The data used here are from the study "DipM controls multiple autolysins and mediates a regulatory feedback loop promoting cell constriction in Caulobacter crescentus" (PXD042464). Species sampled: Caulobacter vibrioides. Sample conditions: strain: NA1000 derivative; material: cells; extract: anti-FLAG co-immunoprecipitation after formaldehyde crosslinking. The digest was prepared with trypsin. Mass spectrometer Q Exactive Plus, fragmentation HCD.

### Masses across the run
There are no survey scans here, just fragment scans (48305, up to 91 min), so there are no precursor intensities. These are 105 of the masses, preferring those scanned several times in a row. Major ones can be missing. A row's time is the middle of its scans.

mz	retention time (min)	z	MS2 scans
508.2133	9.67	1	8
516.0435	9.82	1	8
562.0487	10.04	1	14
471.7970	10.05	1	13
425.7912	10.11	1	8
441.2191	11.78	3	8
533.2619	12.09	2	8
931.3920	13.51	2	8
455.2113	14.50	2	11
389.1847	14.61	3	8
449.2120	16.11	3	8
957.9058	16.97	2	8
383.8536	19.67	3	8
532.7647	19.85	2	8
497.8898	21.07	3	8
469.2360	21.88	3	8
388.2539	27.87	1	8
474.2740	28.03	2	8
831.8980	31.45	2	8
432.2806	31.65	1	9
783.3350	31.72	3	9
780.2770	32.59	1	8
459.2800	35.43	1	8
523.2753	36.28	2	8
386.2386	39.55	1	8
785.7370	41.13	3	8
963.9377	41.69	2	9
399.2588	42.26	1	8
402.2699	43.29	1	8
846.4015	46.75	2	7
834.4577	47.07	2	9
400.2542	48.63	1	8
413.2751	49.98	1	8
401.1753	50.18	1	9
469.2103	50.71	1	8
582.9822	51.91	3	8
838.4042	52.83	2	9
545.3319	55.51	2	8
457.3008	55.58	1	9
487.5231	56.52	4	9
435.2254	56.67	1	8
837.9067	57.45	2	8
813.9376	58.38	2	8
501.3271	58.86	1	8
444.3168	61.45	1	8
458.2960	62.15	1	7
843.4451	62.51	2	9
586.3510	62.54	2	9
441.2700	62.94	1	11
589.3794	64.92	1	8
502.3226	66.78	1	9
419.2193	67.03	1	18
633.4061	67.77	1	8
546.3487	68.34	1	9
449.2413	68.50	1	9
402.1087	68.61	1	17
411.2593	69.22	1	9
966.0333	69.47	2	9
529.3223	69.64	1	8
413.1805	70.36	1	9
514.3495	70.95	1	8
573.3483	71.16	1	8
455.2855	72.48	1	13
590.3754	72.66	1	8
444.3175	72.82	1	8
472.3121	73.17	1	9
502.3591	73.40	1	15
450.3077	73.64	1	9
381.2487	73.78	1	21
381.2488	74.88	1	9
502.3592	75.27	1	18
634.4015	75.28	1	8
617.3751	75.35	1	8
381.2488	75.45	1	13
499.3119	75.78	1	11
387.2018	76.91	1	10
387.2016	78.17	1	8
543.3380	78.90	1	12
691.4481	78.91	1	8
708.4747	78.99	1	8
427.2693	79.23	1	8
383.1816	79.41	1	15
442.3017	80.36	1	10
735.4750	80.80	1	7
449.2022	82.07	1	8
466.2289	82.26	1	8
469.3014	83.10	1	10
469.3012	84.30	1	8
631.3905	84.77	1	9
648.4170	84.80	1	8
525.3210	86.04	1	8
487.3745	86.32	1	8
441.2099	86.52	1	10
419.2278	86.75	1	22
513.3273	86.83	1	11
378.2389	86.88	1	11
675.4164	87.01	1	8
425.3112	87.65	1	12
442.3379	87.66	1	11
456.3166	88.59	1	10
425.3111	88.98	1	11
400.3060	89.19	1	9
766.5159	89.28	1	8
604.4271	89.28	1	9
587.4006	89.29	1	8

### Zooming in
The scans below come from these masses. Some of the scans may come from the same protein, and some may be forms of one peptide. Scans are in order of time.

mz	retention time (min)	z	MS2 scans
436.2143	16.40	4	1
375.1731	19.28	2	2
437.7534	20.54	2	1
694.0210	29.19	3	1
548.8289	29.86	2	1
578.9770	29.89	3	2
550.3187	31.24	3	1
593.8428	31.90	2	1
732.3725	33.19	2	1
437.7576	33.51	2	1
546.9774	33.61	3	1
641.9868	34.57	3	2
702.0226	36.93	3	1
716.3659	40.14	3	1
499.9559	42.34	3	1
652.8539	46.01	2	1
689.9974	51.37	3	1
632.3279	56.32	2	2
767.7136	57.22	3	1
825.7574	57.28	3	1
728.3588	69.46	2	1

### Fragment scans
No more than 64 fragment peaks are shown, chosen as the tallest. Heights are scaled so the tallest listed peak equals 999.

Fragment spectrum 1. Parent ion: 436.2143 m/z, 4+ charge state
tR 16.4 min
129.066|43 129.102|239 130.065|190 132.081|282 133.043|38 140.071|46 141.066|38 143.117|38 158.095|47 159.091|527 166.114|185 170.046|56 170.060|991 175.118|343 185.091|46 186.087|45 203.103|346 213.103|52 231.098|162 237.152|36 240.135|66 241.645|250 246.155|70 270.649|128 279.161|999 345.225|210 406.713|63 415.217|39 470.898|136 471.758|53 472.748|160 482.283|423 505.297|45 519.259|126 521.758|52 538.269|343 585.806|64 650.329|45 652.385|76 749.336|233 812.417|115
Top candidate: WAGQEKTEC[Carbamidomethyl]GIHVAR, probability 90%
Assigned peaks: immonium C(cam) = 133.043; immonium W = 159.091; y1 = 175.118; y4++ = 241.645; y2 = 246.155; y3 = 345.225; y7++ = 406.713; y4 = 482.283; y14+++ = 519.259; y9++ = 521.758; y10++ = 585.806; y11++ = 650.329; y6 = 652.385; y7 = 812.417

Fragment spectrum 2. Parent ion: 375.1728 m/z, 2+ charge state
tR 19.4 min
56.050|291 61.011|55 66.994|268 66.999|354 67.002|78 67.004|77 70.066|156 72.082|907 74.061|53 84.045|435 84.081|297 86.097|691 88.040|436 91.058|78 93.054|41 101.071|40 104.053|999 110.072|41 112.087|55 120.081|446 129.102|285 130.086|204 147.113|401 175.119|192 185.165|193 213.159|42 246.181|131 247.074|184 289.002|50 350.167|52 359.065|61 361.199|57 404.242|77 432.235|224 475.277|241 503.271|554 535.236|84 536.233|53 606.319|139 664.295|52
Top candidate: none found

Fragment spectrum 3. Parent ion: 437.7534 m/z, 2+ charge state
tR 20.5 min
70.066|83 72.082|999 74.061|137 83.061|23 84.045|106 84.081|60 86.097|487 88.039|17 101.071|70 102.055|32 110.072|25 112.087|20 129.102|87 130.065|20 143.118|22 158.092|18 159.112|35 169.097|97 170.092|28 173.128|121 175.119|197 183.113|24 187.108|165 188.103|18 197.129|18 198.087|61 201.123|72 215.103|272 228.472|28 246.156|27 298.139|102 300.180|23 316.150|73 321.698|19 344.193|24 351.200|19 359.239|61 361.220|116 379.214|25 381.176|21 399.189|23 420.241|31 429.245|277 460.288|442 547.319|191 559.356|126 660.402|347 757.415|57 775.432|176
Top candidate: VDTVTLAR, probability 99%
Assigned peaks: immonium V = 72.082; immonium T = 74.061; immonium L/I = 86.097; immonium D = 88.039; immonium R-NH3 = 112.087; y1-NH3 = 158.092; int(TV-CO) = 173.128; y1 = 175.119; int(TV-H2O) = 183.113; a2 = 187.108; int(TV) = 201.123; b2 = 215.103; y2 = 246.156; b3-H2O = 298.139; b3 = 316.150; y6-H2O++ = 321.698; y3 = 359.239; y7-H2O++ = 379.214; y4 = 460.288; y5 = 559.356; y6 = 660.402; y7-H2O = 757.415; y7 = 775.432

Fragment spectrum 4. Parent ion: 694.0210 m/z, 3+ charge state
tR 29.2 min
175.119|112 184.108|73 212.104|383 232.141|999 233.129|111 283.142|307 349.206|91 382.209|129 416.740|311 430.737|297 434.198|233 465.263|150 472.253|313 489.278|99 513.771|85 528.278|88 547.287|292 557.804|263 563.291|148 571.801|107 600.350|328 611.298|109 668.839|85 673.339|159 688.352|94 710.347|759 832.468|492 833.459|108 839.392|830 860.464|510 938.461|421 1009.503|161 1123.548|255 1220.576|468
Top candidate: RSVEKPYPNAVEYISDGR, probability 99%
Assigned peaks: y1 = 175.119; int(PN-CO) = 184.108; int(PN) = 212.104; y2 = 232.141; int(PNA) = 283.142; b6++ = 349.206; int(PNAV) = 382.209; b7++ = 430.737; y4 = 434.198; b4 = 472.253; y5 = 547.287; b10-NH3++ = 563.291; b10++ = 571.801; b5 = 600.350; precursor-NH3+++ = 688.352; y6 = 710.347; a7 = 832.468; y7 = 839.392; b7 = 860.464; y8 = 938.461; y9 = 1009.503; y10 = 1123.548; y11 = 1220.576

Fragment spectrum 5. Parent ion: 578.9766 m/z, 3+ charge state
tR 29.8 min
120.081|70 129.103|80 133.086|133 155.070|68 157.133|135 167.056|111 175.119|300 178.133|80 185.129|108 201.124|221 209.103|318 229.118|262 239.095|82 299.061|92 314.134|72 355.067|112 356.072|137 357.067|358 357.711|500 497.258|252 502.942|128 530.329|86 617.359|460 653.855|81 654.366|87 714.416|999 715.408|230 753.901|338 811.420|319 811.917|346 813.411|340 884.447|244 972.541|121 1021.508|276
Top candidate: LDAELRDAHPSEILR, probability 99%
Assigned peaks: y1 = 175.119; a2 = 201.124; int(AH) = 209.103; b2 = 229.118; int(PSE) = 314.134; y6++ = 357.711; y13+++ = 502.942; y4 = 530.329; y5 = 617.359; y6 = 714.416; y13++ = 753.901; y14++ = 811.420; y14++ isotope = 811.917; b7 = 813.411; b8 = 884.447; b9 = 1021.508

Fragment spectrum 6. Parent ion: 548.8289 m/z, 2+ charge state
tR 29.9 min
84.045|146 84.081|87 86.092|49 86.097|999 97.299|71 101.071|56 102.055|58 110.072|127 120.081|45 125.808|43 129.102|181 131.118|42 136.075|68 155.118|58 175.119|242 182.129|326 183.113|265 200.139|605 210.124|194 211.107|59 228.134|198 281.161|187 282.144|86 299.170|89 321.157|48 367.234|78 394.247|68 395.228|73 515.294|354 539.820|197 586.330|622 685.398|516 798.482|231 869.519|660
Top candidate: QVALVAPSGVR, probability 99%
Assigned peaks: immonium Q-NH3 = 84.045; immonium L/I = 86.097; a1 = 101.071; y1 = 175.119; a2 = 200.139; b2-H2O = 210.124; b2-NH3 = 211.107; b2 = 228.134; b3-H2O = 281.161; b3-NH3 = 282.144; b3 = 299.170; b4-H2O = 394.247; b4-NH3 = 395.228; y5 = 515.294; precursor-H2O++ = 539.820; y6 = 586.330; y7 = 685.398; y8 = 798.482; y9 = 869.519

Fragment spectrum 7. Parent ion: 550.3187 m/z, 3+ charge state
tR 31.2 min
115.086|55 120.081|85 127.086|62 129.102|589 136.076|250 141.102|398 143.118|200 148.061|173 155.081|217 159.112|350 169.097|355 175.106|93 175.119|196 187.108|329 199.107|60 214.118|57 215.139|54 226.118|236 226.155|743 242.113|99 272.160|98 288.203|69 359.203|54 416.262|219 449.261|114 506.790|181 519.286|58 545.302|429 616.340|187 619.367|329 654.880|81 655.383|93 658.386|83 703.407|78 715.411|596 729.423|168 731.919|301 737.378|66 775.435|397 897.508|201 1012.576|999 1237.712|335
Top candidate: VSGPAPKPTVGLEQLR, probability 99%
Assigned peaks: int(GP-CO) = 127.086; int(GP) = 155.081; a2 = 159.112; b2-H2O = 169.097; y1 = 175.119; b2 = 187.108; int(PT) = 199.107; b3-H2O = 226.118; int(PK) = 226.155; int(SGP) = 242.113; y2 = 288.203; b8-NH3++ = 359.203; y3 = 416.262; y8-H2O++ = 449.261; y9++ = 506.790; y4 = 545.302; y11++ = 619.367; y12++ = 654.880; y12++ isotope = 655.383; y5 = 658.386; y13++ = 703.407; y6 = 715.411; y14++ = 731.919; y15++ = 775.435; y8-H2O = 897.508; y9 = 1012.576; y11 = 1237.712

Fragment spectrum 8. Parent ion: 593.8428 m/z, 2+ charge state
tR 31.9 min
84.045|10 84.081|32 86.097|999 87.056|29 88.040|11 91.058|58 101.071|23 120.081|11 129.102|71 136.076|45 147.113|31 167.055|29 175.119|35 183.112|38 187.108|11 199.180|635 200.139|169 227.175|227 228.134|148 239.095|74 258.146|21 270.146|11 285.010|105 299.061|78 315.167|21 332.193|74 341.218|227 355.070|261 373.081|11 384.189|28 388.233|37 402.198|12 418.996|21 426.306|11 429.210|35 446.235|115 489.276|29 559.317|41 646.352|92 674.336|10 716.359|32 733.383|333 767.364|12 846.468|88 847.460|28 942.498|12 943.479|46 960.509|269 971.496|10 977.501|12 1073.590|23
Top candidate: IINISSINGQK, probability 99%
Assigned peaks: immonium Q-NH3 = 84.045; immonium K-NH3 = 84.081; immonium L/I = 86.097; immonium N = 87.056; immonium Q = 101.071; y1-H2O = 129.102; y1 = 147.113; a2 = 199.180; int(IN-CO) = 200.139; b2 = 227.175; int(IN) = 228.134; y2-NH3 = 258.146; y3-NH3 = 315.167; y3 = 332.193; b3 = 341.218; int(NISS) = 402.198; y4-NH3 = 429.210; y4 = 446.235; y5 = 559.317; y6 = 646.352; y7-NH3 = 716.359; y7 = 733.383; y8 = 846.468; y9-H2O = 942.498; y9-NH3 = 943.479; y9 = 960.509; y10 = 1073.590

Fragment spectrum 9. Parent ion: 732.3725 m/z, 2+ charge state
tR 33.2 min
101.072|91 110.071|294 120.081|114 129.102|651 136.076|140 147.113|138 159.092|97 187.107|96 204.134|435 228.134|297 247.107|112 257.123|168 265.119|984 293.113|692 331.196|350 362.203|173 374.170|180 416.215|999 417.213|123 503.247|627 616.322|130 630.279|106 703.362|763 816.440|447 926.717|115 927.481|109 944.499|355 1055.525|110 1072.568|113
Top candidate: EYVQQISLSPDGK, probability 99%
Assigned peaks: immonium Q = 101.072; y1-H2O = 129.102; immonium Y = 136.076; y1 = 147.113; y2-NH3 = 187.107; y2 = 204.134; int(VQ) = 228.134; int(QQ) = 257.123; a2 = 265.119; b2 = 293.113; b3-H2O = 374.170; y4 = 416.215; y5 = 503.247; y6 = 616.322; b5-H2O = 630.279; y7 = 703.362; y8 = 816.440; y9-NH3 = 927.481; y9 = 944.499; y10-NH3 = 1055.525; y10 = 1072.568

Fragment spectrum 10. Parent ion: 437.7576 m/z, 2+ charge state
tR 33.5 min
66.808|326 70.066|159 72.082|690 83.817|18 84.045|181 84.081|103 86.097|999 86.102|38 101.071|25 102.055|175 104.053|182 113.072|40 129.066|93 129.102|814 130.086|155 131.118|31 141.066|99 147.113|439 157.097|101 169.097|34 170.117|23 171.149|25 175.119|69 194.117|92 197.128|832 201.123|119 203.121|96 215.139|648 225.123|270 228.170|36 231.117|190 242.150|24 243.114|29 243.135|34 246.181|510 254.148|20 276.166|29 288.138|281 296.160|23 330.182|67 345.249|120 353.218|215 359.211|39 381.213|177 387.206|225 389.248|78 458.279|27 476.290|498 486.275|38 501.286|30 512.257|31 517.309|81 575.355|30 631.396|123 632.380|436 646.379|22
Top candidate: ELGVMVVK, probability 99%
Assigned peaks: immonium V = 72.082; immonium E-H2O = 84.045; immonium K-NH3 = 84.081; immonium L/I = 86.097; a1 = 102.055; immonium M = 104.053; y1-H2O = 129.102; y1-NH3 = 130.086; y1 = 147.113; int(GV) = 157.097; int(VM-CO) = 203.121; a2 = 215.139; b2-H2O = 225.123; y2-H2O = 228.170; int(VM) = 231.117; b2 = 243.135; y2 = 246.181; int(GVM) = 288.138; int(VMV) = 330.182; y3 = 345.249; b4-H2O = 381.213; int(GVMV) = 387.206; y4-H2O = 458.279; y4 = 476.290; b5-H2O = 512.257; y5 = 575.355; y6 = 632.380

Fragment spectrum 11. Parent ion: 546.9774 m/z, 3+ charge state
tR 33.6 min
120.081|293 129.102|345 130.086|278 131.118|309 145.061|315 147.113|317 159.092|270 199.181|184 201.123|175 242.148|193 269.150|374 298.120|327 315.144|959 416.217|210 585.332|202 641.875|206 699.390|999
Top candidate: LQDLTGARPQLEGLK, probability 90%
Assigned peaks: y1-H2O = 129.102; y1-NH3 = 130.086; y1 = 147.113; b2 = 242.148; y11++ = 585.332; y12++ = 641.875; y13++ = 699.390

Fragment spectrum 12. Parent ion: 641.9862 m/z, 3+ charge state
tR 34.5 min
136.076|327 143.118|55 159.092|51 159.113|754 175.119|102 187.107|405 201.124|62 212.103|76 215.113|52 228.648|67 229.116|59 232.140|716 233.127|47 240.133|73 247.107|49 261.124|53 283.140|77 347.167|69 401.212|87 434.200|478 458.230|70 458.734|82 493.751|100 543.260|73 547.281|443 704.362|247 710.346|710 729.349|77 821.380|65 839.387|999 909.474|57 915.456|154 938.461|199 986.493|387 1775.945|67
Against scan 4, the neutral mass is about 156.10 Da lighter. Recurring here: that scan's y1, y2, y4, y5, y6, y7 and y8. Moved by the same mass, divided by the ion's charge: scan 4's b7 to 704.362 (b6 here), b10++ to 493.751 (b9++ here).
Top candidate: SVEKPYPNAVEYISDGR, probability 99%
Assigned peaks: immonium Y = 136.076; a2 = 159.113; y1 = 175.119; b2 = 187.107; int(IS) = 201.124; int(PN) = 212.103; y2-NH3 = 215.113; int(VE) = 229.116; y2 = 232.140; int(PY-CO) = 233.127; int(PY) = 261.124; int(PNA) = 283.140; y3 = 347.167; b7++ = 401.212; y4 = 434.200; b8++ = 458.230; b9++ = 493.751; int(PYPNA) = 543.260; y5 = 547.281; b6 = 704.362; y6 = 710.346; y7-H2O = 821.380; y7 = 839.387; b8 = 915.456; y8 = 938.461; b9 = 986.493

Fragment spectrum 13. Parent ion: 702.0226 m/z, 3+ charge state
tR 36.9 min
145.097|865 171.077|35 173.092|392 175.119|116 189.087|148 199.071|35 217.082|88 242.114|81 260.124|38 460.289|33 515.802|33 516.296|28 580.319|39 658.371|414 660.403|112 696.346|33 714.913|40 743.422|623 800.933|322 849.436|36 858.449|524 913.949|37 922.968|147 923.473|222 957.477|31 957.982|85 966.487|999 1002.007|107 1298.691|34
Against scan 3, the neutral mass is about 1229.55 Da heavier. Recurring here: scan 3's y1, y4 and y6.
Top candidate: TASEDDGLGVERVDTVTLAR, probability 99%
Assigned peaks: a2 = 145.097; b2 = 173.092; y1 = 175.119; int(SE-CO) = 189.087; int(SE-H2O) = 199.071; int(SE) = 217.082; b3-H2O = 242.114; b3 = 260.124; y4 = 460.289; y9++ = 515.802; y10++ = 580.319; y12++ = 658.371; y6 = 660.403; precursor-NH3+++ = 696.346; y13++ = 714.913; y14++ = 743.422; y15++ = 800.933; y16++ = 858.449; y17++ = 922.968; y17++ isotope = 923.473; y18-H2O++ = 957.477; y18-NH3++ = 957.982; y18++ = 966.487; y19++ = 1002.007

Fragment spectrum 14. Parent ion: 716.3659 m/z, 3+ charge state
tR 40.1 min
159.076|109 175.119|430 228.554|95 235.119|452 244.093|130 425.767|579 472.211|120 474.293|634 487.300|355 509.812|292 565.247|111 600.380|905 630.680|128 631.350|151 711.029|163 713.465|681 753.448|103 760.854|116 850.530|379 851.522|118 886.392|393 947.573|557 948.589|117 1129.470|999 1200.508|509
Top candidate: DAERLDADGADAPHLIQLAR, probability 90%
Assigned peaks: a2 = 159.076; y1 = 175.119; int(PH) = 235.119; int(ADG) = 244.093; y7++ = 425.767; b4 = 472.211; y8++ = 474.293; y4 = 487.300; y9++ = 509.812; b11++ = 565.247; y5 = 600.380; y12++ = 631.350; y6 = 713.465; y7 = 850.530; b8 = 886.392; y8 = 947.573; b11 = 1129.470; b12 = 1200.508

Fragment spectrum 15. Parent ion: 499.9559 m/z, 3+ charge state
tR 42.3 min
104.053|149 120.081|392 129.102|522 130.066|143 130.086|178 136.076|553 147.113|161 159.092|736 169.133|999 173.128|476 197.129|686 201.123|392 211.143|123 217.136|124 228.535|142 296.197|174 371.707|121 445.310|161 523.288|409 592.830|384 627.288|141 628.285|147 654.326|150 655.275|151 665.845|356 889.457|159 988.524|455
Top candidate: LSLPVVEEADGKIK, probability 90%
Assigned peaks: y1-H2O = 129.102; y1-NH3 = 130.086; y1 = 147.113; a2 = 173.128; b2 = 201.123; b3-H2O = 296.197; y7-H2O++ = 371.707; y4 = 445.310; y11++ = 592.830; y8 = 889.457; y9 = 988.524

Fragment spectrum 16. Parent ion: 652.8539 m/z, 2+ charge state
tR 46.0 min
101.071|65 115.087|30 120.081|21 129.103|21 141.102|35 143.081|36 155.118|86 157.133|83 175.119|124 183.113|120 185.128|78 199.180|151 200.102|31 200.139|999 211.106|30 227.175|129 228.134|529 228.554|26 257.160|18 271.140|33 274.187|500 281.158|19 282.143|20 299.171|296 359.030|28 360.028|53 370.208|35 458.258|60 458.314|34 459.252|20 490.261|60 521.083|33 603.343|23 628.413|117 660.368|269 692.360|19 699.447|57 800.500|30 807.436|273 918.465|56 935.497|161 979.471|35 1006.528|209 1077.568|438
Top candidate: NIAAQFGLTDVR, probability 99%
Assigned peaks: immonium Q = 101.071; int(AA-CO) = 115.087; immonium F = 120.081; int(AA) = 143.081; int(IA-CO) = 157.133; y1 = 175.119; int(IA) = 185.128; int(AQ) = 200.102; a2 = 200.139; b2-NH3 = 211.106; b2 = 228.134; y2-NH3 = 257.160; int(AAQ) = 271.140; y2 = 274.187; b3-H2O = 281.158; b3-NH3 = 282.143; b3 = 299.171; b4 = 370.208; y4 = 490.261; y5 = 603.343; y6 = 660.368; y7 = 807.436; y8-NH3 = 918.465; y8 = 935.497; y9 = 1006.528; y10 = 1077.568

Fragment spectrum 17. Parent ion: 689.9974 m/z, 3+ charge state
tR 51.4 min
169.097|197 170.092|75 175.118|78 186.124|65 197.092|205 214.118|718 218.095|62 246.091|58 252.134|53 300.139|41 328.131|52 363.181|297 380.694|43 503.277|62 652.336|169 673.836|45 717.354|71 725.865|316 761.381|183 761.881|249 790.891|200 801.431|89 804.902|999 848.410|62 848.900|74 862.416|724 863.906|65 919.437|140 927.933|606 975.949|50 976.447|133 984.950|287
Top candidate: VNMDSAFNMTRPVIEGMR, probability 99%
Assigned peaks: y1 = 175.118; a2 = 186.124; b2-NH3 = 197.092; b2 = 214.118; int(NM-CO) = 218.095; int(NM) = 246.091; b3-NH3 = 328.131; y3 = 363.181; y11++ = 652.336; y12-NH3++ = 717.354; y12++ = 725.865; y13++ = 761.381; y13++ isotope = 761.881; y7 = 801.431; y14++ = 804.902; y15++ = 862.416; y16-NH3++ = 919.437; y16++ = 927.933; y17-H2O++ = 975.949; y17-NH3++ = 976.447; y17++ = 984.950

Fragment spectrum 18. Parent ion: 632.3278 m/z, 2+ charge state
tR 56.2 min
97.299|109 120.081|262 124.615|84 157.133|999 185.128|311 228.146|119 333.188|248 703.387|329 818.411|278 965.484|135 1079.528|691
Top candidate: ALGGFDAWITGR, probability 90%
Assigned peaks: immonium F = 120.081; a2 = 157.133; b2 = 185.128; y3 = 333.188; y6 = 703.387; y7 = 818.411; y8 = 965.484; y10 = 1079.528

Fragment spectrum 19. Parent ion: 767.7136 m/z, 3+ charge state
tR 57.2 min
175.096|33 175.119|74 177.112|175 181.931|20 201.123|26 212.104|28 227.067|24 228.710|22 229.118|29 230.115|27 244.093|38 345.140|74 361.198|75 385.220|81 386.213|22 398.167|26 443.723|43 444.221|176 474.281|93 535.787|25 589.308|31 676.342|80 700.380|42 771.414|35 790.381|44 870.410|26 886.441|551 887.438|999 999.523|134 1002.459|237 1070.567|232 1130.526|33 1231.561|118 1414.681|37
Top candidate: DLRPAFADLATQDPNSDLWR, probability 99%
Assigned peaks: y1 = 175.119; a2 = 201.123; int(PN) = 212.104; b2 = 229.118; int(TQ) = 230.115; int(QD) = 244.093; int(TQD) = 345.140; y2 = 361.198; b3 = 385.220; b7++ = 386.213; b8++ = 443.723; y7++ = 444.221; y3 = 474.281; b10++ = 535.787; y4 = 589.308; y5 = 676.342; b6 = 700.380; b7 = 771.414; y6 = 790.381; y7-NH3 = 870.410; b8 = 886.441; y7 = 887.438; b9 = 999.523; y8 = 1002.459; b10 = 1070.567; y9 = 1130.526; y10 = 1231.561; b13 = 1414.681

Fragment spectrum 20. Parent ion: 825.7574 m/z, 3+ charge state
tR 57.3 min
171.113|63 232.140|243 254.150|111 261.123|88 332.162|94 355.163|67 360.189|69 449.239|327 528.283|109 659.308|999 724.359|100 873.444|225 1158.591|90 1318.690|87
Top candidate: AVTYPAADGAQIPAYLTLPAGSDGR, probability 60% / something unlisted, probability 40%
Assigned peaks: b2 = 171.113; y2 = 232.140; b3-H2O = 254.150; int(YP) = 261.123; int(YPA) = 332.162; int(PAAD) = 355.163; int(AYLT) = 449.239; y7 = 659.308; y9 = 873.444; b12 = 1158.591

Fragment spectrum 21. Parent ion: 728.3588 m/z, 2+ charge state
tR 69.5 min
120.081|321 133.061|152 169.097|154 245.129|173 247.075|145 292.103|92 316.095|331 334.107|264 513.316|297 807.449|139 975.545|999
Top candidate: MDSFPAFFPLAGR, probability 90%
Assigned peaks: immonium F = 120.081; int(PA) = 169.097; int(FP) = 245.129; b2 = 247.075; b3-H2O = 316.095; b3 = 334.107; y5 = 513.316; y7 = 807.449; y9 = 975.545

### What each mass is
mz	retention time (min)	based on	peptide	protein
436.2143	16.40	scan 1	WAGQEKTEC[Carbamidomethyl]GIHVAR	cysH
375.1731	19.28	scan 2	unknown	-
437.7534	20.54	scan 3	VDTVTLAR	Acylamino-acid-releasing enzyme (A0A0H3CC42)
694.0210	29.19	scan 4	RSVEKPYPNAVEYISDGR	Acylamino-acid-releasing enzyme (A0A0H3CC42)
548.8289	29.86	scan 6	QVALVAPSGVR	Acylamino-acid-releasing enzyme (A0A0H3CC42)
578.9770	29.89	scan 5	LDAELRDAHPSEILR	cysH
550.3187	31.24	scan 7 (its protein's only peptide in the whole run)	VSGPAPKPTVGLEQLR	cpaF (rests on one peptide)
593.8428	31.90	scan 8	IINISSINGQK	Acetoacetyl-CoA reductase (A0A0H3C629)
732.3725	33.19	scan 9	EYVQQISLSPDGK	Acylamino-acid-releasing enzyme (A0A0H3CC42)
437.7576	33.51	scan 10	ELGVMVVK	Acetoacetyl-CoA reductase (A0A0H3C629)
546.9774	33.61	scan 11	LQDLTGARPQLEGLK	Acylamino-acid-releasing enzyme (A0A0H3CC42)
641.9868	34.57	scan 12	SVEKPYPNAVEYISDGR	Acylamino-acid-releasing enzyme (A0A0H3CC42)
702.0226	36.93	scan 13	TASEDDGLGVERVDTVTLAR	Acylamino-acid-releasing enzyme (A0A0H3CC42)
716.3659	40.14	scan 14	DAERLDADGADAPHLIQLAR	precorrin-2 dehydrogenase (A0A0H3C2J6)
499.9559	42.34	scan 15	LSLPVVEEADGKIK	cysH
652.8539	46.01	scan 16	NIAAQFGLTDVR	cysH
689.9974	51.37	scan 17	VNMDSAFNMTRPVIEGMR	Acetoacetyl-CoA reductase (A0A0H3C629)
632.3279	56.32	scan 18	ALGGFDAWITGR	cysH
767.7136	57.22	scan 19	DLRPAFADLATQDPNSDLWR	cysH
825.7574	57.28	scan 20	AVTYPAADGAQIPAYLTLPAGSDGR (uncertain)	Acylamino-acid-releasing enzyme (A0A0H3CC42), if the peptide is right
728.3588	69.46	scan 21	MDSFPAFFPLAGR	precorrin-2 dehydrogenase (A0A0H3C2J6)

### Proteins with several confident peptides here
- Scans 1, 5, 15, 16, 18 and 19: 6 peptides of Adenosine 5'-phosphosulfate reductase (cysH, A0A0H3C7B1). These scans cover residues 17-31, 85-116, 134-145, 154-167 and 218-232 of its 244 residues.
- Scans 3, 4, 6, 9, 11, 12 and 13: 7 peptides of Acylamino-acid-releasing enzyme (CCNA_03355, A0A0H3CC42). These scans cover residues 37-60, 177-214 and 392-406 of its 661 residues. Scan 20 may belong here too.
- Scans 8, 10 and 17: 3 peptides of Acetoacetyl-CoA reductase (CCNA_00545, A0A0H3C629). These scans cover residues 46-53, 105-122 and 129-139 of its 240 residues.
- Scans 14 and 21: 2 peptides of precorrin-2 dehydrogenase (CCNA_00024, A0A0H3C2J6). These scans cover residues 1-13 and 242-261 of its 296 residues.